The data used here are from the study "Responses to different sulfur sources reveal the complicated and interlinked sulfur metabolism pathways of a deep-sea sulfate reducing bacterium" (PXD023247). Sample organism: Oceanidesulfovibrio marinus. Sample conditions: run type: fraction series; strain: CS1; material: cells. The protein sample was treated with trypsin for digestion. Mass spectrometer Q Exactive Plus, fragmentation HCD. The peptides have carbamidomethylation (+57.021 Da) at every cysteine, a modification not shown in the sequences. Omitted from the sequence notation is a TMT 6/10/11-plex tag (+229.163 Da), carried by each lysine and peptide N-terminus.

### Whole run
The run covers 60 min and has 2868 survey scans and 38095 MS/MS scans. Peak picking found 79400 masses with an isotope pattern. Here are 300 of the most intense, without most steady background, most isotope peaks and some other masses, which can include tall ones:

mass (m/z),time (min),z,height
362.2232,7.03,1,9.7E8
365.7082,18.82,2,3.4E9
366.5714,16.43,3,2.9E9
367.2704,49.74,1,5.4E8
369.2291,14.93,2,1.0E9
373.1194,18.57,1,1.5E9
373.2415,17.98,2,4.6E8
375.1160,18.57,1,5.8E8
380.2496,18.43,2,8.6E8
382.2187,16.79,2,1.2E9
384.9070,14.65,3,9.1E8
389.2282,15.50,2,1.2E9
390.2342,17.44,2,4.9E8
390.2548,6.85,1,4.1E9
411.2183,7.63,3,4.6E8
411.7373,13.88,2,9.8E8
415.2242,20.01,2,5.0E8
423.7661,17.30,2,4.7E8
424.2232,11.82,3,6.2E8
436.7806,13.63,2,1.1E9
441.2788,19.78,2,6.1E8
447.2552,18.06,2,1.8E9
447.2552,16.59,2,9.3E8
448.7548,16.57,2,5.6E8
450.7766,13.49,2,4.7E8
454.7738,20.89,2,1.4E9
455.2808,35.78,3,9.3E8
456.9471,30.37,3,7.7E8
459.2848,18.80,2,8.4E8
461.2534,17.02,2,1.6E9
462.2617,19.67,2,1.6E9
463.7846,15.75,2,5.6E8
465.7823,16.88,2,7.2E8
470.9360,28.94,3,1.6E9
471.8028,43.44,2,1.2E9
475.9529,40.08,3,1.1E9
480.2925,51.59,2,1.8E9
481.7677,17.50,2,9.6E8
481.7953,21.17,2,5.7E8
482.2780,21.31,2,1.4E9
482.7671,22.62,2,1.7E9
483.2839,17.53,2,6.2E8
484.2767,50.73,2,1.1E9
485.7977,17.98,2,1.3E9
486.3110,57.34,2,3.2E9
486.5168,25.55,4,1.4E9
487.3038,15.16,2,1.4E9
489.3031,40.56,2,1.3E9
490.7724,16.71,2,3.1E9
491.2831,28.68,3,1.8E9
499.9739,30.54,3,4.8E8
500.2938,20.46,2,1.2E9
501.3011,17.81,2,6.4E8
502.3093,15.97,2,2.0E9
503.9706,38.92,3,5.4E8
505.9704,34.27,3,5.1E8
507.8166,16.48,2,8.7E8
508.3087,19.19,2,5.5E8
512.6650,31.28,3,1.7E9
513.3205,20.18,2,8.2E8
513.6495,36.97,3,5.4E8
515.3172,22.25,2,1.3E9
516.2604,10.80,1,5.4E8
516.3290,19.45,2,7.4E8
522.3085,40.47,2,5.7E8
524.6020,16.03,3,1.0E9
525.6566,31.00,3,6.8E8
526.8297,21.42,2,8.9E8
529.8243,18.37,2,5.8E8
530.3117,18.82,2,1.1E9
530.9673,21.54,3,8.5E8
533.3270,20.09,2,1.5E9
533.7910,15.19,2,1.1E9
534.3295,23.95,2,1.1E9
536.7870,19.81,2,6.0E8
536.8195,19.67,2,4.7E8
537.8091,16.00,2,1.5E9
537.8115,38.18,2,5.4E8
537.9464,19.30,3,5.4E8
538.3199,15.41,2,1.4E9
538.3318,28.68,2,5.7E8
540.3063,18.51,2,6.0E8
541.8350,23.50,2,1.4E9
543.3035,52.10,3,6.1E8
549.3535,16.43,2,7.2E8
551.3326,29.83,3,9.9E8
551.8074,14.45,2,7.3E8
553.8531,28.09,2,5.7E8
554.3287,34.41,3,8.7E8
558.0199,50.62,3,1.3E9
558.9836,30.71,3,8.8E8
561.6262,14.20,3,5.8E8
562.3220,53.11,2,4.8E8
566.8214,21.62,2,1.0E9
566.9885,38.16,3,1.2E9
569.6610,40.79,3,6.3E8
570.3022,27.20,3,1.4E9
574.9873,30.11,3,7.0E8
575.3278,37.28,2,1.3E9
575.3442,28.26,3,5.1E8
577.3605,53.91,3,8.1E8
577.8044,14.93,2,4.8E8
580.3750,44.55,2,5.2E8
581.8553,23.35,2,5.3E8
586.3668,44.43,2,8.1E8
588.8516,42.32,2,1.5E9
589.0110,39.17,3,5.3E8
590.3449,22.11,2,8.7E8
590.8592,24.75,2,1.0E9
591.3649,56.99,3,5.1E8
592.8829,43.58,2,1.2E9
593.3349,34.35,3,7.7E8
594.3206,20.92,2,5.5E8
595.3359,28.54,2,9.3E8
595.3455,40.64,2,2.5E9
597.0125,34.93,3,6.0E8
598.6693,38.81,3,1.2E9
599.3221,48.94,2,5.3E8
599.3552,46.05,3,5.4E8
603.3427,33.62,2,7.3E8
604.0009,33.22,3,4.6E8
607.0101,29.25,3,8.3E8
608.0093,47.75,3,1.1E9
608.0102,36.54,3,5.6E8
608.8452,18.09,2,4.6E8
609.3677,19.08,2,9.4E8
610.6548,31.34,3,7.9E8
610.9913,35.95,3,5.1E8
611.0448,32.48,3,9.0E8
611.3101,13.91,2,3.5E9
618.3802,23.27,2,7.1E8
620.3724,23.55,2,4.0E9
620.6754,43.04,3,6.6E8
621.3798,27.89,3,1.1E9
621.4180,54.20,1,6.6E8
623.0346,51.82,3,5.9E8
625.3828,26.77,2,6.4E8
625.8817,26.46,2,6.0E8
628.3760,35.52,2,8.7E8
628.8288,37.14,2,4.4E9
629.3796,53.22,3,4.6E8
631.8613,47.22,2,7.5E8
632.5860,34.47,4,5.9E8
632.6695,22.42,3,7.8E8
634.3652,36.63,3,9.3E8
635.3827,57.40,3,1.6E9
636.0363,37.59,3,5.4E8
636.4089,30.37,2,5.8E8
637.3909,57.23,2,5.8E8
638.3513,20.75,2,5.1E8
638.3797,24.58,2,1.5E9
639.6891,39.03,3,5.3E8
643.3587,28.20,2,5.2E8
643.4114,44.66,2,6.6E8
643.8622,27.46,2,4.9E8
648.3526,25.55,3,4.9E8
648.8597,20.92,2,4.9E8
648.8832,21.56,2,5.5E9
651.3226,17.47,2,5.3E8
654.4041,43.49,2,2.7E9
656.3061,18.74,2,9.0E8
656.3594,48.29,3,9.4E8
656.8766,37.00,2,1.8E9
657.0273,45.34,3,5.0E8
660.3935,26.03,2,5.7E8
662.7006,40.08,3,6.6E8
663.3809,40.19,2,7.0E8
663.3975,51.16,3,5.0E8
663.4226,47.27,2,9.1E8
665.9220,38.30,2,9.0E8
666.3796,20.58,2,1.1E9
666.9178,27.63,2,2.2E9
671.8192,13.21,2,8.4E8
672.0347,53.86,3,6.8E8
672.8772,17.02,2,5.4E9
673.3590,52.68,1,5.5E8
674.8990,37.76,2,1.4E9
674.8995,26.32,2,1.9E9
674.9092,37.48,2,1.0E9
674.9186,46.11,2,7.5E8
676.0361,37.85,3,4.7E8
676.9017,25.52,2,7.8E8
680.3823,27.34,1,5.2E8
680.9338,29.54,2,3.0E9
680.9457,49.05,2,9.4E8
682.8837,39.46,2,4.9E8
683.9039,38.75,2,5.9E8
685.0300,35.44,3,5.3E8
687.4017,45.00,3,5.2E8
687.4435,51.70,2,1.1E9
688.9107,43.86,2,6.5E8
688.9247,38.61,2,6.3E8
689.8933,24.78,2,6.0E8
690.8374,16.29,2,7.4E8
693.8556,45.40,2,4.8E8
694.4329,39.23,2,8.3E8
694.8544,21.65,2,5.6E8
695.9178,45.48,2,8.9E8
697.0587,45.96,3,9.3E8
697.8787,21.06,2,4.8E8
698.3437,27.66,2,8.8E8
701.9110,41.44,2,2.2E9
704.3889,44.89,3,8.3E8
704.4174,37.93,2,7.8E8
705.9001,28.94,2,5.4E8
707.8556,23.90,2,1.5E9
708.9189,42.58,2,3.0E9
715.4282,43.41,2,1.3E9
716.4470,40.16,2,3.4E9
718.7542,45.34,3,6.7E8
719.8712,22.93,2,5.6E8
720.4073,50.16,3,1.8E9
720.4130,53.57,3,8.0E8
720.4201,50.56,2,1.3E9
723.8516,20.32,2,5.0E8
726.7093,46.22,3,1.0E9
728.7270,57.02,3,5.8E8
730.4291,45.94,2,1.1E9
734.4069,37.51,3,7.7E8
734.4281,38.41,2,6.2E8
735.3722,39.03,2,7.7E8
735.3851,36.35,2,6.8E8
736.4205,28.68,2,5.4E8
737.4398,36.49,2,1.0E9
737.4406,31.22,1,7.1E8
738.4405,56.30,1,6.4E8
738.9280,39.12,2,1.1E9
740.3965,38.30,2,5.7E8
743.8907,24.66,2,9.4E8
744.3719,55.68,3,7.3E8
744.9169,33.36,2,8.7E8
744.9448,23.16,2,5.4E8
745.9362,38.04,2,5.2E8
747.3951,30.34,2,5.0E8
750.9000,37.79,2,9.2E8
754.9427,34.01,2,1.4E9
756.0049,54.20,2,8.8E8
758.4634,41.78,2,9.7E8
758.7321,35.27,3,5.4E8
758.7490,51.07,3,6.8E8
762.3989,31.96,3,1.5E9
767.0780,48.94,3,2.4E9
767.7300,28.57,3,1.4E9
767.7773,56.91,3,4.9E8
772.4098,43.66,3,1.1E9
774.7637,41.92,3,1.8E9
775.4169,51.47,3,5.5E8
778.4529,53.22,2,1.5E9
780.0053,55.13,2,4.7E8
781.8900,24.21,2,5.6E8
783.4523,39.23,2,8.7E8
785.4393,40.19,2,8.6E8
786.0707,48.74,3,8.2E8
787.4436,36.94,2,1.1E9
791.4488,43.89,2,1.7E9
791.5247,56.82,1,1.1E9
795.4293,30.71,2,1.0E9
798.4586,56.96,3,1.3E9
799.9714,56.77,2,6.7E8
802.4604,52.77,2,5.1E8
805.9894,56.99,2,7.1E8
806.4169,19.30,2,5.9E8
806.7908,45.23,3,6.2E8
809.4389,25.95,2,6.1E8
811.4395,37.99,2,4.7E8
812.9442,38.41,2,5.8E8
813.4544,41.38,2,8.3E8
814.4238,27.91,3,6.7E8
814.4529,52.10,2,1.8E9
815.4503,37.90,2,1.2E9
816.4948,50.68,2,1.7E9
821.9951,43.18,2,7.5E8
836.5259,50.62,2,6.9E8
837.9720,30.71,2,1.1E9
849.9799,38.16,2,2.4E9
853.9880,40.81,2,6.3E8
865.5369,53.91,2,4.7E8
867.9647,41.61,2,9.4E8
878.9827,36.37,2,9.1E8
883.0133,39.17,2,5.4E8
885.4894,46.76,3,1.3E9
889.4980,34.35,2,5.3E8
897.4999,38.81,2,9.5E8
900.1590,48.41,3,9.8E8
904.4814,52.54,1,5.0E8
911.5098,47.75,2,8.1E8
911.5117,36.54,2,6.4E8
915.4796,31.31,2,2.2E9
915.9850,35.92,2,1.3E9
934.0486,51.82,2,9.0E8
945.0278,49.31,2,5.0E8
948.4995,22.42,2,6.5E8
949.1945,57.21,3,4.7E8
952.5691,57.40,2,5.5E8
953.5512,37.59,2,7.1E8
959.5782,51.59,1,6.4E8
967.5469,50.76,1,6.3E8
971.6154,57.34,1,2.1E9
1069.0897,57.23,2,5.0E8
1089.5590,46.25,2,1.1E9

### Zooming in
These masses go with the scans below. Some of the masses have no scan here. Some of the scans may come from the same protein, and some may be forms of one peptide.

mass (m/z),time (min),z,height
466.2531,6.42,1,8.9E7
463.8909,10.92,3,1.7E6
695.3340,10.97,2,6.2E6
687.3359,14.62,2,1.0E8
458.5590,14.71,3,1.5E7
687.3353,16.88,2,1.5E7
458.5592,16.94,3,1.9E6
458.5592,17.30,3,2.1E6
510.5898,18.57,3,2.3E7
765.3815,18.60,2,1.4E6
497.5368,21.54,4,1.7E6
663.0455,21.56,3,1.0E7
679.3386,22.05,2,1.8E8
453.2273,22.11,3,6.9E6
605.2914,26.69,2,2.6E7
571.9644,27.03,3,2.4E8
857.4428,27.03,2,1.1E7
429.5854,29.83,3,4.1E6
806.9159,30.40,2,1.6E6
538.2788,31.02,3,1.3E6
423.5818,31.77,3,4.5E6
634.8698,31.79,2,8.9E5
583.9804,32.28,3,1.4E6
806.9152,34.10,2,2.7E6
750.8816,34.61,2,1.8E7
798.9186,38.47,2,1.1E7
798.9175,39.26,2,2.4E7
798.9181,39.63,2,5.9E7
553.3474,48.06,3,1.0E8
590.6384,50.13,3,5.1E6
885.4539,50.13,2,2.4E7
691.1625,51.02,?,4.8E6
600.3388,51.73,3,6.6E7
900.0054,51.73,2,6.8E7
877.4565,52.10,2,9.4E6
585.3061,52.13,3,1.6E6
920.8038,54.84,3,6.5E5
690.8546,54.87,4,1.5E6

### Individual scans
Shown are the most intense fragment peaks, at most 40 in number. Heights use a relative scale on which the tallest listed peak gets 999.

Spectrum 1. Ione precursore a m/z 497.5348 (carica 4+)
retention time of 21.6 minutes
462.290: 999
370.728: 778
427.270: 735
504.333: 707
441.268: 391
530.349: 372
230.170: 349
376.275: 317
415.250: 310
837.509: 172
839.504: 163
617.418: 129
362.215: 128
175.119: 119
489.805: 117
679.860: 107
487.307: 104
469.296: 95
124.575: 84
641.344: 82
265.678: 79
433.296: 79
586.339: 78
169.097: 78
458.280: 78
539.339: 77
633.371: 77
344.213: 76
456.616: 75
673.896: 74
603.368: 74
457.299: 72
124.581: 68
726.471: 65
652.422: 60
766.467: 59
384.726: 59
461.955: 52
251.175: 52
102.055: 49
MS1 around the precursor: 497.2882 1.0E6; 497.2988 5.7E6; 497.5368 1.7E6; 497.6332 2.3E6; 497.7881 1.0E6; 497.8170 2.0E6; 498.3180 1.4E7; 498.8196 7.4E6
Best hit: ANPEEACKVPGK, 0.90
Ions assigned:
imm(E): 102.055
intact tag: 230.170
y3++: 265.678
y1: 376.275
b2: 415.250
y2: 433.296
y3: 530.349
b4: 641.344
y8++: 673.896
b8++: 679.860

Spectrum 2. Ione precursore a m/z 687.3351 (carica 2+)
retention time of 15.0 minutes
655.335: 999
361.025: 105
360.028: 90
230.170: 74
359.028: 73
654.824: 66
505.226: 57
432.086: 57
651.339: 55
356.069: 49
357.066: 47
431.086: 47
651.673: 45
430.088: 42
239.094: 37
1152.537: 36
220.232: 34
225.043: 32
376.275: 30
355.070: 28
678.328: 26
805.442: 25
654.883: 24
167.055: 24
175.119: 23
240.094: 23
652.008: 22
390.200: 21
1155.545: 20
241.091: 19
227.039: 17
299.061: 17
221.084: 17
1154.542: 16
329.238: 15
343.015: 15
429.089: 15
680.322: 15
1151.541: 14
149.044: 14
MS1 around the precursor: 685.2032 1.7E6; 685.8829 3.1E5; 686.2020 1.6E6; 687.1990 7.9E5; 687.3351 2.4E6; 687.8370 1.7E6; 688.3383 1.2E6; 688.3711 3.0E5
Best hit: CDGM[+15.9949]ASMK, 0.50 or CDGMASM[+15.9949]K, 0.35
The doubt is over which residue is modified.
Ions assigned for the leading candidate:
intact tag: 230.170
y1: 376.275
b1: 390.200
b2: 505.226
parent-CH4SO++: 655.335
parent-H2O++: 678.328
y6-CH4SO: 805.442

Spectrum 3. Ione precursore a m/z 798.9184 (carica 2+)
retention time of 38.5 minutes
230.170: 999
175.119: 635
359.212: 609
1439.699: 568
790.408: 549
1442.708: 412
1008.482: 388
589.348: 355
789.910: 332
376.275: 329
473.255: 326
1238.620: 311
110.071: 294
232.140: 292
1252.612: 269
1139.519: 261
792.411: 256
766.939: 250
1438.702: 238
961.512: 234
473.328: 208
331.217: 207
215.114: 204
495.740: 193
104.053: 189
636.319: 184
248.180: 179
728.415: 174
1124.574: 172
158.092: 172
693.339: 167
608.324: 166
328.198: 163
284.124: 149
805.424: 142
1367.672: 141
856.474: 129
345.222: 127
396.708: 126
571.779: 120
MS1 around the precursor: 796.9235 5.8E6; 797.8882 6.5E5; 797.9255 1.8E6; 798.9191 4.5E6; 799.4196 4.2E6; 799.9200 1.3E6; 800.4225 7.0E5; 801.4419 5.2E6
Best hit: Q[+0.9840]NYGVSEMLIGR, 0.99
Ions assigned:
imm(M): 104.053
y1-NH3: 158.092
y1: 175.119
y2-NH3: 215.114
intact tag: 230.170
y2: 232.140
y3-NH3: 328.198
a1: 331.217
y3: 345.222
b1: 359.212
b2: 473.255
y5: 589.348
a3: 608.324
b3: 636.319
b4: 693.339
parent-H2O++: 789.910
parent-NH3++: 790.408
b5: 792.411
y7: 805.424
y9: 961.512
b7: 1008.482
y10: 1124.574
b8: 1139.519
y11: 1238.620
b9: 1252.612

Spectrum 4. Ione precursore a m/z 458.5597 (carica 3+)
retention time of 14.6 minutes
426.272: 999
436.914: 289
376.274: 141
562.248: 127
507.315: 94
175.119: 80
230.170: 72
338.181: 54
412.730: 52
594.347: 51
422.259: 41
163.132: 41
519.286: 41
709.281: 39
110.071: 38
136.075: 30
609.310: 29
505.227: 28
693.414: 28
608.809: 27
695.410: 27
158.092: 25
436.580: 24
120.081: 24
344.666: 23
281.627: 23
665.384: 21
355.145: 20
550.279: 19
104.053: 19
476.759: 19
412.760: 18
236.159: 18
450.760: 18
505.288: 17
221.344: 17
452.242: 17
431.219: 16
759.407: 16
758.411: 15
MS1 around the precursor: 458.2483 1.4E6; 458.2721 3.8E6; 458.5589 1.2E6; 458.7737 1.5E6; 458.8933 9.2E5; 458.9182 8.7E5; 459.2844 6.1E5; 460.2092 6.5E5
Best hit: CDGM[+15.9949]ASMK, 0.99
Ions assigned:
imm(M): 104.053
intact tag: 230.170
y1: 376.274
b2: 505.227
y2: 507.315
b3: 562.248
y3: 594.347
y4: 665.384
b4: 709.281

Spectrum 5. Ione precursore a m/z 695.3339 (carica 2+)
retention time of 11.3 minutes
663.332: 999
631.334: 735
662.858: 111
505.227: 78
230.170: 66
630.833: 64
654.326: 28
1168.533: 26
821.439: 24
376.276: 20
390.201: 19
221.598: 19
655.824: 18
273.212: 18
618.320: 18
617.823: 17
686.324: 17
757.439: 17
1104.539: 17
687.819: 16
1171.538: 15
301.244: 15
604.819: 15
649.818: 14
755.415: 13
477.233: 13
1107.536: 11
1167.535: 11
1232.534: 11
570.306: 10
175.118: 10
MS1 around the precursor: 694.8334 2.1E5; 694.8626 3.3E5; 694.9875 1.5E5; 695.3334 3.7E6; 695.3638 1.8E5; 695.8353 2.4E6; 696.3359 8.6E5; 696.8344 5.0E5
Best hit: CDGM[+15.9949]ASM[+15.9949]K, 0.90
Ions assigned:
intact tag: 230.170
y1: 376.276
b1: 390.201
a2: 477.233
b2: 505.227
parent-CH4SO++: 663.332
parent-H2O++: 686.324
y6-CH4SO: 821.439

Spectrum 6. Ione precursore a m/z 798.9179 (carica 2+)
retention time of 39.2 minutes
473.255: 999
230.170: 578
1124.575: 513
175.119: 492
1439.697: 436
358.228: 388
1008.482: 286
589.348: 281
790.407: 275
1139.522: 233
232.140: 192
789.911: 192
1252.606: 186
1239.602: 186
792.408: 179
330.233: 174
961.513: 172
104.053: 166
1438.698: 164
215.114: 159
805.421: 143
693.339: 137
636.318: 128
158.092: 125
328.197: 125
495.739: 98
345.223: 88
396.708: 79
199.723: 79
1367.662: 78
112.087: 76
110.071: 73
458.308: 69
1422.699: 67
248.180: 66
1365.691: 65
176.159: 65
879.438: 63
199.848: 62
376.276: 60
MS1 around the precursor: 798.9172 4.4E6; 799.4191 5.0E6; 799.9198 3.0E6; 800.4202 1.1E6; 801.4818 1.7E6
The same precursor as scan 3. A modification may sit on another residue here, which would move the fragments between the two sites. The peaks in common include scan 3's b9, y1, y2, y3, y5, y7, y9 and y10.
Best hit: QN[+0.9840]YGVSEMLIGR, 0.99
Ions assigned:
imm(M): 104.053
imm(R-NH3): 112.087
y1-NH3: 158.092
y1: 175.119
y2-NH3: 215.114
intact tag: 230.170
y2: 232.140
y3-NH3: 328.197
a1: 330.233
y3: 345.223
b1: 358.228
y4: 458.308
b2: 473.255
y5: 589.348
b3: 636.318
b4: 693.339
parent-H2O++: 789.911
parent-NH3++: 790.407
b5: 792.408
y7: 805.421
b6: 879.438
y9: 961.513
b7: 1008.482
y10: 1124.575
b8: 1139.522
y11: 1239.602
b9: 1252.606
b10: 1365.691
b11: 1422.699

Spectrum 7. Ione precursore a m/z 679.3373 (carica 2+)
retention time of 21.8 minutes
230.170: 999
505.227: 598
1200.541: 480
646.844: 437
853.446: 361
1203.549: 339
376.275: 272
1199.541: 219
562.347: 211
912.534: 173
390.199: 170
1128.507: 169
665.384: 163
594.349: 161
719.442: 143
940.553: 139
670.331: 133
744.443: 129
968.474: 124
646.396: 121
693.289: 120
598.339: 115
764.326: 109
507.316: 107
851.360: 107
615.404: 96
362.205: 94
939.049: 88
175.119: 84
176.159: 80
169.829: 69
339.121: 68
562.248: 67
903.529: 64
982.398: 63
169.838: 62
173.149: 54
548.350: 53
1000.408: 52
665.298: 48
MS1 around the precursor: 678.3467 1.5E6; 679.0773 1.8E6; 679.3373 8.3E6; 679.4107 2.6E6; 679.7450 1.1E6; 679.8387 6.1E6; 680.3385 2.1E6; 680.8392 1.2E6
Compared with scan 4, the neutral mass is about 16.00 Da lighter. Recurring here: scan 4's b2, b3, y1, y2, y3 and y4. Shifted by that mass: that scan's b4 to 693.289.
Best hit: CDGMASMK, 0.99
Ions assigned:
intact tag: 230.170
a1: 362.205
y1: 376.275
b1: 390.199
b2: 505.227
y2: 507.316
b3: 562.248
y3: 594.349
a4: 665.298
y4: 665.384
parent-H2O++: 670.331
b4: 693.289
b5: 764.326
b6: 851.360
y6: 853.446
y7: 968.474
b7: 982.398

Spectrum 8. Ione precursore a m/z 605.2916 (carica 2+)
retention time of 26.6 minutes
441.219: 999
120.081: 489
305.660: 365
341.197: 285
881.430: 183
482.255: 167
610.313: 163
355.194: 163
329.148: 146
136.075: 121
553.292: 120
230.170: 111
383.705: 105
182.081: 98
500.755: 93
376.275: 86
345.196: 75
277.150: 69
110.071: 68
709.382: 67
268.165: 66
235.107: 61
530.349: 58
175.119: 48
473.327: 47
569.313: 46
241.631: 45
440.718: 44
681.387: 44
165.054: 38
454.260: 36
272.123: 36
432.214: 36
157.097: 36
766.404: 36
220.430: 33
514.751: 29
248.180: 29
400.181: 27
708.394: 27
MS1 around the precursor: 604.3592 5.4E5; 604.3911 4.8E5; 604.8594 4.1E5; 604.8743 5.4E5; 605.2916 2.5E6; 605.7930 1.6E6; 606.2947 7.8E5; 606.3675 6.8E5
Best hit: DHAGVGDFY, 0.99
Ions assigned:
imm(H): 110.071
imm(F): 120.081
imm(Y): 136.075
int GV: 157.097
y1: 182.081
intact tag: 230.170
int VGD: 272.123
b4++: 305.660
y2: 329.148
b1: 345.196
b5++: 355.194
b6++: 383.705
b7-H2O++: 432.214
b7++: 441.219
a2: 454.260
b2: 482.255
b8++: 514.751
b3: 553.292
b4: 610.313
a5: 681.387
b5: 709.382
b6: 766.404
b7: 881.430

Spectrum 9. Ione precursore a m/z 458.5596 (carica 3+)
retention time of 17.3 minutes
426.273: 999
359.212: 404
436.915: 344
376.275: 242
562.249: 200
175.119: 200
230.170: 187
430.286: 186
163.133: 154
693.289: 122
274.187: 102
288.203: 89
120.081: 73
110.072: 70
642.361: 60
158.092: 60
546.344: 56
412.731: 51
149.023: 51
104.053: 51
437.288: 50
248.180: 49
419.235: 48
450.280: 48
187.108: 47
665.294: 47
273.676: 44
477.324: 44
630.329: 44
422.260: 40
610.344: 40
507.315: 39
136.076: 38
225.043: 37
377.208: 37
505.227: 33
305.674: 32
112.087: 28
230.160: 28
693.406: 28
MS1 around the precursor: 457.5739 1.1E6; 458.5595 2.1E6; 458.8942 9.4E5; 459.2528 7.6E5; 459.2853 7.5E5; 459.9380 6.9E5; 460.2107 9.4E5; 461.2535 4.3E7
Same precursor as scan 4, but 3 min later. A modification may sit on another residue here, which would move the fragments between the two sites. Recurring here: that scan's b2, b3 and y1.
Best hit: CDGMASM[+15.9949]K, 0.99
Ions assigned:
imm(M): 104.053
intact tag: 230.170
y3-CH4SO++: 273.676
y3++: 305.674
y1: 376.275
b2: 505.227
y3-CH4SO: 546.344
b3: 562.249
y3: 610.344
a4: 665.294
b4: 693.289

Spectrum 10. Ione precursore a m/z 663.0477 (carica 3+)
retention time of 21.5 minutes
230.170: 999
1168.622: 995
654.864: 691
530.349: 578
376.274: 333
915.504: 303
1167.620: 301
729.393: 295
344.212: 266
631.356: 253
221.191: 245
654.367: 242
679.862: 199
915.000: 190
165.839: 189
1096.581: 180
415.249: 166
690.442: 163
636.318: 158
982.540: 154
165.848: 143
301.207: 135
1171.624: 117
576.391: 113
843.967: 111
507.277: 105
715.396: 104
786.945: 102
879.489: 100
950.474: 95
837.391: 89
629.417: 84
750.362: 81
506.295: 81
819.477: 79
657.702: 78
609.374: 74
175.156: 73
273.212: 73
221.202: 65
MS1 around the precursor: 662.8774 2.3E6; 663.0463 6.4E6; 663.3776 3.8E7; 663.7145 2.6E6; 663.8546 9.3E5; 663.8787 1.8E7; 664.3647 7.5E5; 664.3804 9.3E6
The same neutral mass as scan 1, at another charge and at about the same time. Recurring here: scan 1's b2, b8++, y1 and y3.
Best hit: ANPEEACKVPGK, 0.99
Ions assigned:
intact tag: 230.170
a1: 273.212
b1: 301.207
y1: 376.274
b2: 415.249
y3: 530.349
y7++: 609.374
y4: 629.417
b8++: 679.862
b9++: 729.393
y10++: 786.945
y11++: 843.967

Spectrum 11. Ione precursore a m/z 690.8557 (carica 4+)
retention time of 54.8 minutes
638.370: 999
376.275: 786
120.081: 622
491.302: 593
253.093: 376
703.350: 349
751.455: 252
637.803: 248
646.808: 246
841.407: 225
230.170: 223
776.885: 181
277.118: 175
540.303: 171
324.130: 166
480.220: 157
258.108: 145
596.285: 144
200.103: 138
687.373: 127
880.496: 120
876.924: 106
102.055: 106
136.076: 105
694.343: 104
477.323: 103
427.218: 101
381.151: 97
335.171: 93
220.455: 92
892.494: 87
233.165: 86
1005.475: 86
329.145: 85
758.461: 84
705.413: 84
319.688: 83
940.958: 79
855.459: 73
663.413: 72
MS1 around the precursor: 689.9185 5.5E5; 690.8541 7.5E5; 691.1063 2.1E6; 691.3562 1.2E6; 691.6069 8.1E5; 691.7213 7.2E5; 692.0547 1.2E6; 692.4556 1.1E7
Best hit: DHAGVGDFYTLFEAQEIFDK, 0.99
Ions assigned:
imm(E): 102.055
imm(F): 120.081
imm(Y): 136.076
int AQ: 200.103
intact tag: 230.170
int QE: 258.108
int FE: 277.118
y3++: 319.688
int EAQ: 329.145
y1: 376.275
y2: 491.302
y7++: 540.303
b9++: 596.285
b10-H2O++: 637.803
y3: 638.370
b10++: 646.808
b11-H2O++: 694.343
b11++: 703.350
y4: 751.455
b12++: 776.885
b13++: 841.407
b14++: 876.924
y5: 880.496
b15++: 940.958
b16++: 1005.475

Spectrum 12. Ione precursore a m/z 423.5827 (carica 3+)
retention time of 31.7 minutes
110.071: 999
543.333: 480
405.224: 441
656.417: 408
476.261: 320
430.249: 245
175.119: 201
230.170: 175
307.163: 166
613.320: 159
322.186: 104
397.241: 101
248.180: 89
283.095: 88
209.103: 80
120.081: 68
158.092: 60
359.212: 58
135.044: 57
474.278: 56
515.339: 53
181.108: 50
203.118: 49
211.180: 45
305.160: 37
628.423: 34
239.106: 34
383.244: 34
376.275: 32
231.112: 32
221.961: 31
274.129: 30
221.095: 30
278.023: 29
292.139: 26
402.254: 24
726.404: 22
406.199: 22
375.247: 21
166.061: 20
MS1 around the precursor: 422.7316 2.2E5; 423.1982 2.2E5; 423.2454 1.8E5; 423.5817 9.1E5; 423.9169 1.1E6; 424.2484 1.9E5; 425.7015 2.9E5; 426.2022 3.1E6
Best hit: EALLHAT[-18.0106]FR, 0.90
Ions assigned:
imm(H): 110.071
imm(F): 120.081
y1-NH3: 158.092
y1: 175.119
int HA-CO: 181.108
y3++: 203.118
int HA: 209.103
intact tag: 230.170
int T[-18.0106]F: 231.112
int HAT[-18.0106]-H2O: 274.129
int HAT[-18.0106]: 292.139
y2-NH3: 305.160
y5++: 307.163
y2: 322.186
b1: 359.212
b5++: 397.241
a2: 402.254
y3: 405.224
b2: 430.249
b7++: 474.278
y4: 476.261
a3: 515.339
b3: 543.333
y5: 613.320
a4: 628.423
b4: 656.417
y6: 726.404

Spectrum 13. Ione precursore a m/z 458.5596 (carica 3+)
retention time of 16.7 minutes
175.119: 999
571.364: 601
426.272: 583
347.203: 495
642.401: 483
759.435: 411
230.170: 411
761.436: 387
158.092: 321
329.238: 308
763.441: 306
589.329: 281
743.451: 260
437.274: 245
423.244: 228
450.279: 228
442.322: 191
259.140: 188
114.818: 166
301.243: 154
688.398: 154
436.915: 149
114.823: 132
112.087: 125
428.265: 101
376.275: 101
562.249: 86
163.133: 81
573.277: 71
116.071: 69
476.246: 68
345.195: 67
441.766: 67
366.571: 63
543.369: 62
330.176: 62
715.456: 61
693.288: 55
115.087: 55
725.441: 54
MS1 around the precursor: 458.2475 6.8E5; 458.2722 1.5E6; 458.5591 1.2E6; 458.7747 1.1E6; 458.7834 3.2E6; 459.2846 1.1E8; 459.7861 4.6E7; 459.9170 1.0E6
The same precursor as scan 9. Shared peaks include that scan's b3, b4 and y1.
Best hit: CDGMASM[+15.9949]K, 0.85
Ions assigned:
intact tag: 230.170
y1: 376.275
b3: 562.249
b4: 693.288

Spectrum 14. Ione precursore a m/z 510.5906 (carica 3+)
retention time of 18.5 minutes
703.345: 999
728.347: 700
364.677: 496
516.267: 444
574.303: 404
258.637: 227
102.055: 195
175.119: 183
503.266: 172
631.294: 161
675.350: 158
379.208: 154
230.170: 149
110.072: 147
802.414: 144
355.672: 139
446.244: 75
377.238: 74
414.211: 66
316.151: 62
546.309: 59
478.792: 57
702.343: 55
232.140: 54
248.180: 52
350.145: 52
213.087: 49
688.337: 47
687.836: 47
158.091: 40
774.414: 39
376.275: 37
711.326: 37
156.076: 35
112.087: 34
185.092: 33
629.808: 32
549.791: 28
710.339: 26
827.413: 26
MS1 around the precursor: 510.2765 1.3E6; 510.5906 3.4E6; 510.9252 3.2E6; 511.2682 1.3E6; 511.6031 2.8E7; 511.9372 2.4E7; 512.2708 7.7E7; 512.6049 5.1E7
Best hit: SEGAEVPDHFGR, 0.99
Ions assigned:
imm(E): 102.055
imm(H): 110.072
imm(R-NH3): 112.087
y1-NH3: 158.091
y1: 175.119
int PD-CO: 185.092
int PD: 213.087
intact tag: 230.170
y2: 232.140
y4++: 258.637
y5++: 316.151
int PDH: 350.145
y6-H2O++: 355.672
y6++: 364.677
y3: 379.208
y7++: 414.211
b2: 446.244
b3: 503.266
y4: 516.267
a4: 546.309
b4: 574.303
y5: 631.294
a5: 675.350
b5: 703.345
y6-H2O: 710.339
y6-NH3: 711.326
y6: 728.347
a6: 774.414
b6: 802.414
y7: 827.413

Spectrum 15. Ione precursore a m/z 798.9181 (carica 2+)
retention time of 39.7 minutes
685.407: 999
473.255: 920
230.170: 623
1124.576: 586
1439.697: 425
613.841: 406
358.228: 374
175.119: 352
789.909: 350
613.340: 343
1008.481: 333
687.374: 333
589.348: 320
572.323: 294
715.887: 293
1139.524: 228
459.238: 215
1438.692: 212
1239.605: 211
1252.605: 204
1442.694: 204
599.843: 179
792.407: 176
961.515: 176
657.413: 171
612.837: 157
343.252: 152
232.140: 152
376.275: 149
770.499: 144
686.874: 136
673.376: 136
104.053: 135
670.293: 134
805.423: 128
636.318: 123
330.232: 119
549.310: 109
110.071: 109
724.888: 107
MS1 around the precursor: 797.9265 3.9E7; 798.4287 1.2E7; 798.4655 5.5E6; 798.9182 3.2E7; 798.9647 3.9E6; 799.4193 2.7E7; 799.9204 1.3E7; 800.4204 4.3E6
Same precursor as scan 6. Recurring here: scan 6's b9, y1, y2, y5, y7, y9, y10 and y11.
Best hit: QN[+0.9840]YGVSEMLIGR, 0.99
Ions assigned:
imm(M): 104.053
y1: 175.119
intact tag: 230.170
y2: 232.140
a1: 330.232
b1: 358.228
b2: 473.255
y5-NH3: 572.323
y5: 589.348
b3: 636.318
parent-H2O++: 789.909
b5: 792.407
y7: 805.423
y9: 961.515
b7: 1008.481
y10: 1124.576
b8: 1139.524
y11: 1239.605
b9: 1252.605

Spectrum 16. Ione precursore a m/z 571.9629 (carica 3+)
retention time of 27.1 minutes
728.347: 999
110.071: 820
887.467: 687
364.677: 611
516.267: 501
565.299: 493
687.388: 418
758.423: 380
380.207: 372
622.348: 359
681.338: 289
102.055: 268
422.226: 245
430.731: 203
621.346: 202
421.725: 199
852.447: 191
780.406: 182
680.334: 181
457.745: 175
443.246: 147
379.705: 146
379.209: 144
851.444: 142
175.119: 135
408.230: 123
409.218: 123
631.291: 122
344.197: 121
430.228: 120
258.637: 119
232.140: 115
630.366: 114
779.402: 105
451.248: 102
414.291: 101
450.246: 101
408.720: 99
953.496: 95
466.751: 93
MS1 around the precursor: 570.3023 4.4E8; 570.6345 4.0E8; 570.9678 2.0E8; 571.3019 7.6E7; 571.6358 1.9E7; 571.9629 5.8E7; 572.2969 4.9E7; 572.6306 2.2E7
Compared with scan 14, this peptide measures about 184.12 Da heavier. The peaks in common include scan 14's y1, y2, y3, y4, y4++, y5, y6 and y6++. Shifted by that mass: that scan's b2 to 630.366 (b4 here), b3 to 687.388 (b5 here), b4 to 758.423 (b6 here), b5 to 887.467 (b7 here).
Best hit: ALSEGAEVPDHFGR, 0.99
Ions assigned:
imm(E): 102.055
imm(H): 110.071
y1: 175.119
y2: 232.140
y4++: 258.637
y6++: 364.677
y3: 379.209
b2: 414.291
y4: 516.267
b4: 630.366
y5: 631.291
b5: 687.388
y6: 728.347
b6: 758.423
b7: 887.467

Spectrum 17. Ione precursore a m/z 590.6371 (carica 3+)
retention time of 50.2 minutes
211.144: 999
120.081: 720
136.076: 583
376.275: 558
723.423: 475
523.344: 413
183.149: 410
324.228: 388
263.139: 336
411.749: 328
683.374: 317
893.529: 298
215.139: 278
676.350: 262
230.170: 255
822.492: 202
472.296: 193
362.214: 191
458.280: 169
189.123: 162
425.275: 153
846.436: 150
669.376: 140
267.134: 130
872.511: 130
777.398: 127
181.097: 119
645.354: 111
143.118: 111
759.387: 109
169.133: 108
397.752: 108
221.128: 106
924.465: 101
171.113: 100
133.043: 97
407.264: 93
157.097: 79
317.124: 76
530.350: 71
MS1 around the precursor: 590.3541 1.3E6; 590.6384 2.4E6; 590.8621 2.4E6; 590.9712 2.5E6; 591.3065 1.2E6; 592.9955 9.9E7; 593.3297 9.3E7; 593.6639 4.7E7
Best hit: IDW[+31.9898]TFYCFK, 0.90
Ions assigned:
imm(F): 120.081
imm(C(cam)): 133.043
imm(Y): 136.076
intact tag: 230.170
y1: 376.275
b2: 458.280
y2: 523.344
b3: 676.350
y3: 683.374
b4-H2O: 759.387
b4: 777.398
y4: 846.436
b5: 924.465

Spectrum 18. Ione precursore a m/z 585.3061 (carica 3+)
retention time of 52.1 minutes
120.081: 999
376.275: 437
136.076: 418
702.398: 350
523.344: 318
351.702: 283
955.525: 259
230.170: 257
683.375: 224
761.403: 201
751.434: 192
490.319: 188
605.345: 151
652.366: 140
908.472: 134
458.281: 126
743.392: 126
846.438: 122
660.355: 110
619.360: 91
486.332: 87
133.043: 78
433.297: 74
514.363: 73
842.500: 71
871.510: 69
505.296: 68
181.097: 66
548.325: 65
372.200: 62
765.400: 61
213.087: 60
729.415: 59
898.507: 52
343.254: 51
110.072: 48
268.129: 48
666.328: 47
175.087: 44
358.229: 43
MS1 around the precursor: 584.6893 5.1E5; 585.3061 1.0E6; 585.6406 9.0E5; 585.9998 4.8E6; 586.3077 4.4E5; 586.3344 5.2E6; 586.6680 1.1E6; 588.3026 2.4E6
Compared with scan 17, the neutral mass is about 15.99 Da lighter. Recurring here: that scan's b2, y1, y2, y3 and y4. Shifted by that mass: that scan's b3 to 660.355, b4 to 761.403, b5 to 908.472.
Best hit: IDW[+15.9949]TFYCFK, 0.90
Ions assigned:
imm(F): 120.081
imm(C(cam)): 133.043
imm(Y): 136.076
intact tag: 230.170
b1: 343.254
y1: 376.275
b2: 458.281
y2: 523.344
b3: 660.355
y3: 683.375
b4-H2O: 743.392
b4: 761.403
y4: 846.438
b5: 908.472

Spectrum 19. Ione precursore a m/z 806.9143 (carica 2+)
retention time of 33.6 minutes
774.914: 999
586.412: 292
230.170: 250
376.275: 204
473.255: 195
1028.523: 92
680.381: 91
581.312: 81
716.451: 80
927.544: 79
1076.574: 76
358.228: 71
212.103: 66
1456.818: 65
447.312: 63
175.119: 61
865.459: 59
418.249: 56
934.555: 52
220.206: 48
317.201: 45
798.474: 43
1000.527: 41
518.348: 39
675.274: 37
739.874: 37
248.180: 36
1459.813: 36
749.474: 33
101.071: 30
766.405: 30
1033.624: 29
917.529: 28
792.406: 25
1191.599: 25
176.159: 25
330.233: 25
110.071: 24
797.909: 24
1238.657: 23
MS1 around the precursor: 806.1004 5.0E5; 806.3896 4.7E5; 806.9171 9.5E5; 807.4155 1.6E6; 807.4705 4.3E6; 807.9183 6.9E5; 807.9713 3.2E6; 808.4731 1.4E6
Against scan 3, the neutral mass is about 15.99 Da heavier. Shared peaks include that scan's b2, b5 and y1.
Best hit: QN[+0.9840]YGVSEM[+15.9949]LIGR, 0.60
Ions assigned:
imm(Q): 101.071
y1: 175.119
intact tag: 230.170
a1: 330.233
b1: 358.228
b2: 473.255
parent-CH4SO++: 774.914
b5: 792.406
parent-H2O++: 797.909
y10-CH4SO: 1076.574
y11-CH4SO: 1191.599

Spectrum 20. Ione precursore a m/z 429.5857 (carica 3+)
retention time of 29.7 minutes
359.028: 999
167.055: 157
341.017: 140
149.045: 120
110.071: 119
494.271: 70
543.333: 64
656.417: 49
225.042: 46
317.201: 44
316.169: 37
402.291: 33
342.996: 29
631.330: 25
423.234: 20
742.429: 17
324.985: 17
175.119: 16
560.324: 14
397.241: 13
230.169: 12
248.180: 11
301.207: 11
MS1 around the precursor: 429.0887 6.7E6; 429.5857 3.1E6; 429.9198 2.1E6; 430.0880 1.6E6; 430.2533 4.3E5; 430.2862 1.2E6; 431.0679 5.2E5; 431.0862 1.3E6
Against scan 12, this peptide measures about 18.01 Da heavier. Shared peaks include that scan's b3, b4, b5++ and y1. Shifted by that mass, divided by the ion's charge: scan 12's y3 to 423.234, y4 to 494.271, y5 to 631.330, y5++ to 316.169.
Best hit: EALLHATFR, 0.99
Ions assigned:
imm(H): 110.071
y1: 175.119
intact tag: 230.169
y5++: 316.169
b5++: 397.241
y3: 423.234
y4: 494.271
b3: 543.333
y5: 631.330
b4: 656.417

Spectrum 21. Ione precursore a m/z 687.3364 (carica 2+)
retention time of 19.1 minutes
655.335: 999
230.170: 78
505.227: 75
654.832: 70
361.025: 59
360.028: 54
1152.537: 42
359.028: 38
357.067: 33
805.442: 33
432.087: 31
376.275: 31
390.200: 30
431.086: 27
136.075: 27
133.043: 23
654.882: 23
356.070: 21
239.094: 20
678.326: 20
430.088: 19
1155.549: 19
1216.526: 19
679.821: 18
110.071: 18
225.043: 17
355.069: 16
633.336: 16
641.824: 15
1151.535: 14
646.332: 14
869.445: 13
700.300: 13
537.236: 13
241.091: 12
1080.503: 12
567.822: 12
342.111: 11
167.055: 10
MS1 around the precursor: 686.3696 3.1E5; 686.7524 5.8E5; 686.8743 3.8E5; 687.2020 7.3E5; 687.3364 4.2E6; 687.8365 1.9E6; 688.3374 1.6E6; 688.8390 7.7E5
Best hit: CDGM[+15.9949]ASMK, 0.45 or CDGMASM[+15.9949]K, 0.45
The doubt is over which residue is modified.
Ions assigned for the leading candidate:
imm(C(cam)): 133.043
intact tag: 230.170
y1: 376.275
b1: 390.200
b2: 505.227
parent-CH4SO++: 655.335
parent-H2O++: 678.326
y6-CH4SO: 805.442
y6: 869.445

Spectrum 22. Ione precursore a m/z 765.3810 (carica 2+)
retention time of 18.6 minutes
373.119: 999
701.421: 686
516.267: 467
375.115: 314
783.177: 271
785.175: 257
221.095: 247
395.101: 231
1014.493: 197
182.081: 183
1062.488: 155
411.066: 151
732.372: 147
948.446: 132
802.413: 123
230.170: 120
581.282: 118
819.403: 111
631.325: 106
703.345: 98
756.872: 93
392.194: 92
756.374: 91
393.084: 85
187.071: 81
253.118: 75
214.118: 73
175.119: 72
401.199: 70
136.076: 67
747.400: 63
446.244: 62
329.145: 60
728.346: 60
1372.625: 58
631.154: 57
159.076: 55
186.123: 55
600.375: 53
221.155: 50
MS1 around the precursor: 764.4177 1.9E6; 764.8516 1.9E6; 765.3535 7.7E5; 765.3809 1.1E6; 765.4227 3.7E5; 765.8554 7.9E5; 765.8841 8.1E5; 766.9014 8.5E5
The same neutral mass as scan 14, in a different charge state and at about the same time. Shared peaks include scan 14's b2, b5, b6, y1, y4 and y6.
Best hit: SEGAEVPDHFGR, 0.75
Ions assigned:
y1: 175.119
intact tag: 230.170
b2: 446.244
y4: 516.267
b5: 703.345
y6: 728.346
parent-H2O++: 756.374
parent-NH3++: 756.872
b6: 802.413
b8: 1014.493

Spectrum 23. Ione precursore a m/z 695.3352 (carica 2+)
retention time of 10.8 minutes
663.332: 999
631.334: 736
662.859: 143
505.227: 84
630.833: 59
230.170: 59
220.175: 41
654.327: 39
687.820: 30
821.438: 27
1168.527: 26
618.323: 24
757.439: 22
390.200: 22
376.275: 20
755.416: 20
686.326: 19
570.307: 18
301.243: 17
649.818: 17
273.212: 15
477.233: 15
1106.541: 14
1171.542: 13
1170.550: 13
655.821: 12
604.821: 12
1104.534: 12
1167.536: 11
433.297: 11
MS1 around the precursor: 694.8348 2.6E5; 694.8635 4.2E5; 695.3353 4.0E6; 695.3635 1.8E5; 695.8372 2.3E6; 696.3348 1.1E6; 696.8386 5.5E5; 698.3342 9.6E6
The same precursor as scan 5. The peaks in common include that scan's b1, b2 and y1.
Best hit: CDGM[+15.9949]ASM[+15.9949]K, 0.90
Ions assigned:
intact tag: 230.170
y1: 376.275
b1: 390.200
a2: 477.233
b2: 505.227
parent-CH4SO++: 663.332
parent-H2O++: 686.326
y6-CH4SO: 821.438

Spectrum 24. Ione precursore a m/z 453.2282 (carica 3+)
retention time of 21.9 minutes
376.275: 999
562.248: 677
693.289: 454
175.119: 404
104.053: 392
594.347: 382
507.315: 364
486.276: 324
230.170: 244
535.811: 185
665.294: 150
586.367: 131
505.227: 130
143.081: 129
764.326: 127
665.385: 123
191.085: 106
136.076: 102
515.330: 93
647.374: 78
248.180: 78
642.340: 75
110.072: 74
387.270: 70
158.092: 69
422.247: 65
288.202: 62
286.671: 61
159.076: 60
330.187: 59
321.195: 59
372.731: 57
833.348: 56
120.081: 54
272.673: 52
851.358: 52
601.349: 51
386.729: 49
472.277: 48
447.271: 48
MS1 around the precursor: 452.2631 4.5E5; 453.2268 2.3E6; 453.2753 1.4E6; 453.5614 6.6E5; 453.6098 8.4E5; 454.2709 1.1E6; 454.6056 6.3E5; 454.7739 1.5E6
The same neutral mass as scan 7, at another charge and at about the same time. Shared peaks include that scan's b3, b4, b5, b6, y1, y2, y3 and y4.
Best hit: CDGMASMK, 0.99
Ions assigned:
imm(M): 104.053
int AS: 159.076
intact tag: 230.170
y1: 376.275
b2: 505.227
y2: 507.315
b3: 562.248
y3: 594.347
y4-H2O: 647.374
a4: 665.294
y4: 665.385
b4: 693.289
b5: 764.326
b6-H2O: 833.348
b6: 851.358

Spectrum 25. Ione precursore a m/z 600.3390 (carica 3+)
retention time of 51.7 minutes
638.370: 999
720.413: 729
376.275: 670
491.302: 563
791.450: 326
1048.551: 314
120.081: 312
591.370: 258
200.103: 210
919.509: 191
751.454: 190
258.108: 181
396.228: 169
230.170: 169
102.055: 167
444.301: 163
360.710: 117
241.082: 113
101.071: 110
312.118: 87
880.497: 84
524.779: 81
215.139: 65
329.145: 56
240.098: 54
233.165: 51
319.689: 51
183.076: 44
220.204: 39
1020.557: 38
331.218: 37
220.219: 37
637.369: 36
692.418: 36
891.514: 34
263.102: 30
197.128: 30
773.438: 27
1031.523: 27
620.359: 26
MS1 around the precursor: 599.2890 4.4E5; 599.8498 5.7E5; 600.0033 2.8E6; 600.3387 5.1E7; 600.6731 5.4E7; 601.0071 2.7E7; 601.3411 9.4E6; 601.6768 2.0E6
Compared with scan 11, this peptide measures about 961.40 Da lighter. Recurring here: scan 11's y1, y2, y3, y3++, y4 and y5.
Best hit: TLFEAQEIFDK, 0.99
Ions assigned:
imm(Q): 101.071
imm(E): 102.055
imm(F): 120.081
int AQ: 200.103
intact tag: 230.170
int QE-H2O: 240.098
int QE: 258.108
int FD: 263.102
y3++: 319.689
int EAQ: 329.145
b1: 331.218
y1: 376.275
b2: 444.301
y2: 491.302
b3: 591.370
y3-H2O: 620.359
y3: 638.370
a4: 692.418
b4: 720.413
y4: 751.454
b5-H2O: 773.438
b5: 791.450
y5: 880.497
a6: 891.514
b6: 919.509
a7: 1020.557
b7-NH3: 1031.523
b7: 1048.551

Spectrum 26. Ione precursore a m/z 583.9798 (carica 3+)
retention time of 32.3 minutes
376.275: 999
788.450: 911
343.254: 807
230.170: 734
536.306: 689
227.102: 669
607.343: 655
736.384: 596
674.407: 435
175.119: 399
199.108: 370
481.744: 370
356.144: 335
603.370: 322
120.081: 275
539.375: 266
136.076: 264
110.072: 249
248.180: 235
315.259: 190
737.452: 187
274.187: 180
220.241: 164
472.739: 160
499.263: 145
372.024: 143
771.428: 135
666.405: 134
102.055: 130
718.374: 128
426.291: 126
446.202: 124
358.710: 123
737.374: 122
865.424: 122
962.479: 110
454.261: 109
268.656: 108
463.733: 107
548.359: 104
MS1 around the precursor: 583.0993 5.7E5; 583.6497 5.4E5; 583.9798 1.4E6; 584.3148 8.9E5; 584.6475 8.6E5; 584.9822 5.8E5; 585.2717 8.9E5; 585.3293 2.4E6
Best hit: IPYANPEEACK, 0.99
Ions assigned:
imm(E): 102.055
imm(Y): 136.076
int PE-CO: 199.108
int PE: 227.102
intact tag: 230.170
y2++: 268.656
a1: 315.259
b1: 343.254
int PEE: 356.144
y1: 376.275
int PYAN: 446.202
y6-H2O++: 472.739
y6++: 481.744
y2: 536.306
b3: 603.370
y3: 607.343
b4: 674.407
y4-H2O: 718.374
y4: 736.384
b5-NH3: 771.428
b5: 788.450
y5: 865.424
y6: 962.479

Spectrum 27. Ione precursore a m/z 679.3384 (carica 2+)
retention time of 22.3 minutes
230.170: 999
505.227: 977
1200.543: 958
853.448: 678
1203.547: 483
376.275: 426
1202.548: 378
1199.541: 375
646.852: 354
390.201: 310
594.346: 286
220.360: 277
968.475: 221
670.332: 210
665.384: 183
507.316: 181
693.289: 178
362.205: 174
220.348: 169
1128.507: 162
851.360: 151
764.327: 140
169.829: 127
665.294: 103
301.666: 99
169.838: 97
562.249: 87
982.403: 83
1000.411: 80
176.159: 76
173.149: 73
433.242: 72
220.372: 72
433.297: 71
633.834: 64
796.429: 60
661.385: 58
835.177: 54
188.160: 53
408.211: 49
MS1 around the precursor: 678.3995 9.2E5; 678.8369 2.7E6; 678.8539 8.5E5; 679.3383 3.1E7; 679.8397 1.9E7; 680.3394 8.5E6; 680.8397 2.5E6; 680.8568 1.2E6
The same neutral mass as scan 24, at another charge and at about the same time. Shared peaks include scan 24's b3, b4, b5, b6, y1, y2, y3 and y4.
Best hit: CDGMASMK, 0.99
Ions assigned:
intact tag: 230.170
a1: 362.205
y1: 376.275
b1: 390.201
b2: 505.227
y2: 507.316
b3: 562.249
y3: 594.346
a4: 665.294
y4: 665.384
parent-H2O++: 670.332
b4: 693.289
b5: 764.327
y5: 796.429
b6: 851.360
y6: 853.448
y7: 968.475
b7: 982.403

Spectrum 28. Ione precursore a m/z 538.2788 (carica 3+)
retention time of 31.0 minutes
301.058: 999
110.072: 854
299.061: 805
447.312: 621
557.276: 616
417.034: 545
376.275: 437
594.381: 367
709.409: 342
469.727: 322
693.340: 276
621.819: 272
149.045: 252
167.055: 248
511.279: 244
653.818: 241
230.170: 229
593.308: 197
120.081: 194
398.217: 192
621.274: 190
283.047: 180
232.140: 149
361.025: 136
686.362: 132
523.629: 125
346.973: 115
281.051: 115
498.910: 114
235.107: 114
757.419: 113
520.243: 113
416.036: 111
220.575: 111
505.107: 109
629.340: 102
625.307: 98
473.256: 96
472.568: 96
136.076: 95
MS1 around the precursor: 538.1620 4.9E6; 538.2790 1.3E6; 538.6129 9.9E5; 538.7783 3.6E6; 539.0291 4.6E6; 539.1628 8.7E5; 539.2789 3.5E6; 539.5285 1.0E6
Best hit: no confident match

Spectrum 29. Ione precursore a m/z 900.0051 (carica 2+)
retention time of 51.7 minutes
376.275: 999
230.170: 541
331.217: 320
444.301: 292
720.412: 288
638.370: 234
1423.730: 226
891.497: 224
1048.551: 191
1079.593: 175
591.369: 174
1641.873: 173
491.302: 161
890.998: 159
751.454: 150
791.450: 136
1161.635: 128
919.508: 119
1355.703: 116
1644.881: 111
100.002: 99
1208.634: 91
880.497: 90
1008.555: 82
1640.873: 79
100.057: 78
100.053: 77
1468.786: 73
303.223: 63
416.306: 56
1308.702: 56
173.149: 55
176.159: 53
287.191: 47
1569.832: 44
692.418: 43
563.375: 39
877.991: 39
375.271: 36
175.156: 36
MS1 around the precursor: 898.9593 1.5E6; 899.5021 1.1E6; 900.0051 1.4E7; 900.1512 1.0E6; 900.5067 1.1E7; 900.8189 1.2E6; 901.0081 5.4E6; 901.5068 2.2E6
The same neutral mass as scan 25, in a different charge state and at about the same time. Recurring here: that scan's b5, b6, b7, y1, y2, y3, y4 and y5.
Best hit: TLFEAQEIFDK, 0.99
Ions assigned:
intact tag: 230.170
a1: 303.223
b1: 331.217
y1: 376.275
a2: 416.306
b2: 444.301
y2: 491.302
a3: 563.375
b3: 591.369
y3: 638.370
a4: 692.418
b4: 720.412
y4: 751.454
b5: 791.450
y5: 880.497
parent-H2O++: 890.998
parent-NH3++: 891.497
b6: 919.508
y6: 1008.555
b7: 1048.551
y7: 1079.593
b8: 1161.635
y8: 1208.634
b9: 1308.702
y9: 1355.703
b10: 1423.730
y10: 1468.786

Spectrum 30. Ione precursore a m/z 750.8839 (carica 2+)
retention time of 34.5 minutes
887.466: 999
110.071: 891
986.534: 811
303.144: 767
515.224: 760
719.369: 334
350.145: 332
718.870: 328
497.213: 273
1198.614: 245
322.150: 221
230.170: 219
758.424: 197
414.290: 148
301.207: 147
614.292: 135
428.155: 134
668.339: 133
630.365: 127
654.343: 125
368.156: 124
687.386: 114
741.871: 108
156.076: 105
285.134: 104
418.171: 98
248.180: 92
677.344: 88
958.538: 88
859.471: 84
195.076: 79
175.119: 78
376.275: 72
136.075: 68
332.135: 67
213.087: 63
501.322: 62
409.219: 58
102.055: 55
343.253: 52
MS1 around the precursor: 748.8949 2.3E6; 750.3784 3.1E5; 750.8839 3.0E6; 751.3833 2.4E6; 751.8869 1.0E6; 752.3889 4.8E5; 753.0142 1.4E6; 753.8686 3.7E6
Relative to scan 16, this peptide measures about 213.11 Da lighter. Recurring here: scan 16's b2, b4, b5, b6 and b7. Shifted by that mass: that scan's y4 to 303.144 (y2 here), y5 to 418.171 (y3 here), y6 to 515.224 (y4 here).
Best hit: ALSEGAEVPDHF, 0.99
Ions assigned:
imm(E): 102.055
imm(H): 110.071
int PD: 213.087
intact tag: 230.170
y2-H2O: 285.134
b1: 301.207
y2: 303.144
int PDH: 350.145
b2: 414.290
y3: 418.171
y4-H2O: 497.213
b3: 501.322
y4: 515.224
y5: 614.292
b4: 630.365
b11++: 668.339
b5: 687.386
parent-H2O++: 741.871
b6: 758.424
a7: 859.471
b7: 887.466
a8: 958.538
b8: 986.534
b10: 1198.614

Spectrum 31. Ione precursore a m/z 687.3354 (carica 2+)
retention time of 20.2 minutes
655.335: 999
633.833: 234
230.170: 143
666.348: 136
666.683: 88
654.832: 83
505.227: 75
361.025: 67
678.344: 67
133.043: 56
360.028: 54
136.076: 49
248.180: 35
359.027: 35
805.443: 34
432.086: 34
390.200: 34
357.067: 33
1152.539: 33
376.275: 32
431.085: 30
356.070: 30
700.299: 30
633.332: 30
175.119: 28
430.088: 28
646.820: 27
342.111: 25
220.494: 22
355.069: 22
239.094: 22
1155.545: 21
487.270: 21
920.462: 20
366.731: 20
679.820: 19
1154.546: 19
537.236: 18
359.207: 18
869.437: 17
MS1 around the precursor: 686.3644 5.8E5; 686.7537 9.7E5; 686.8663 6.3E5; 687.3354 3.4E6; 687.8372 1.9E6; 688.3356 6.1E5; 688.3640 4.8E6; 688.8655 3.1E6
Best hit: CDGM[+15.9949]ASMK, 0.45 or CDGMASM[+15.9949]K, 0.45
The doubt is over which residue is modified.
Ions assigned for the leading candidate:
imm(C(cam)): 133.043
intact tag: 230.170
y1: 376.275
b1: 390.200
b2: 505.227
parent-CH4SO++: 655.335
y6-CH4SO: 805.443
y6: 869.437

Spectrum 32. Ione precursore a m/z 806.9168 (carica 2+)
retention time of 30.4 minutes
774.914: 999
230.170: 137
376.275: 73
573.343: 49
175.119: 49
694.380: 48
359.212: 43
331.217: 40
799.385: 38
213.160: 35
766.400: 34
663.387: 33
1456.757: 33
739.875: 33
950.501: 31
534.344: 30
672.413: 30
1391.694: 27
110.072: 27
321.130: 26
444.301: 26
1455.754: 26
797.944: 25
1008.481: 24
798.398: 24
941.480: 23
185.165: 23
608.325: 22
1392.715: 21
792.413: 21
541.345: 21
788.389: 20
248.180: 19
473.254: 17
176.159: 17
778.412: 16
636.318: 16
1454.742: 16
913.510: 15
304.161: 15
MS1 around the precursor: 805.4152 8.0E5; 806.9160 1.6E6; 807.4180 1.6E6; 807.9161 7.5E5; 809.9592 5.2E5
Against scan 3, this peptide measures about 16.00 Da heavier. Recurring here: scan 3's b1, b2, b3, b5, b7 and y1.
Best hit: Q[+0.9840]NYGVSEM[+15.9949]LIGR, 0.70
Ions assigned:
y1: 175.119
intact tag: 230.170
a1: 331.217
b1: 359.212
b2: 473.254
y5-CH4SO: 541.345
a3: 608.325
b3: 636.318
parent-CH4SO++: 774.914
b5: 792.413
parent-NH3++: 798.398
y9-CH4SO: 913.510
b7: 1008.481

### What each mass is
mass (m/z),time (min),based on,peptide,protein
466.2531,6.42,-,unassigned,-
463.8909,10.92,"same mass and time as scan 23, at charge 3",CDGM[+15.9949]ASM[+15.9949]K,sat
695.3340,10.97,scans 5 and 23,CDGM[+15.9949]ASM[+15.9949]K,sat
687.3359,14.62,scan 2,CDGM[+15.9949]ASMK (site uncertain),sat
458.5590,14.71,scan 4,CDGM[+15.9949]ASMK,sat
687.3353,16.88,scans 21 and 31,CDGM[+15.9949]ASMK (site uncertain),sat
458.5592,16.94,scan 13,CDGMASM[+15.9949]K,sat
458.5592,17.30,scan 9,CDGMASM[+15.9949]K,sat
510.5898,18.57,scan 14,SEGAEVPDHFGR,sat
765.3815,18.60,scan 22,SEGAEVPDHFGR (uncertain),"sat, if the peptide is right"
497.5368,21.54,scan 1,ANPEEACKVPGK,sat
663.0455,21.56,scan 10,ANPEEACKVPGK,sat
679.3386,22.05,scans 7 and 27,CDGMASMK,sat
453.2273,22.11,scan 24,CDGMASMK,sat
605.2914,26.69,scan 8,DHAGVGDFY,sat
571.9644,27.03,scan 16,ALSEGAEVPDHFGR,sat
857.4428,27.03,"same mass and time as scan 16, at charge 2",ALSEGAEVPDHFGR,sat
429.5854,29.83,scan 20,EALLHATFR,sat
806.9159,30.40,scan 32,Q[+0.9840]NYGVSEM[+15.9949]LIGR (uncertain),"sat, if the peptide is right"
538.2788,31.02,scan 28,unassigned,-
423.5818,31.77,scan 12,EALLHAT[-18.0106]FR,sat
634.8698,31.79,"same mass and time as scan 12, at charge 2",EALLHAT[-18.0106]FR,sat
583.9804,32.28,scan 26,IPYANPEEACK,sat
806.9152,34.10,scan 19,QN[+0.9840]YGVSEM[+15.9949]LIGR (uncertain),"sat, if the peptide is right"
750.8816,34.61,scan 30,ALSEGAEVPDHF,sat
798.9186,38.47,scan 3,Q[+0.9840]NYGVSEMLIGR,sat
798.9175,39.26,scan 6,QN[+0.9840]YGVSEMLIGR,sat
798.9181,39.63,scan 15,QN[+0.9840]YGVSEMLIGR,sat
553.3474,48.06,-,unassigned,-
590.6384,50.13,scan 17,IDW[+31.9898]TFYCFK,sat
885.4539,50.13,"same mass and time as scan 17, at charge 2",IDW[+31.9898]TFYCFK,sat
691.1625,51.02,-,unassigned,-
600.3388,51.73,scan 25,TLFEAQEIFDK,sat
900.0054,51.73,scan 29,TLFEAQEIFDK,sat
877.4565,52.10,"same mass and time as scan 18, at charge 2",IDW[+15.9949]TFYCFK,sat
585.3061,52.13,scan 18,IDW[+15.9949]TFYCFK,sat
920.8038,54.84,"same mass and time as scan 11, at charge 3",DHAGVGDFYTLFEAQEIFDK,sat
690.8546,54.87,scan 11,DHAGVGDFYTLFEAQEIFDK,sat

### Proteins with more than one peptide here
- Scans 1, 2, 3, 4, 5, 6, 7, 8, 9, 10, 11, 12, 13, 14, 15, 16, 17, 18, 20, 21, 23, 24, 25, 26, 27, 29, 30 and 31: 12 peptides of sulfate adenylyltransferase (sat, A0A6P1ZKR7). These scans cover residues 283-338, 347-363 and 383-396 of its 428 residues. Scans 19, 22 and 32 may belong here too.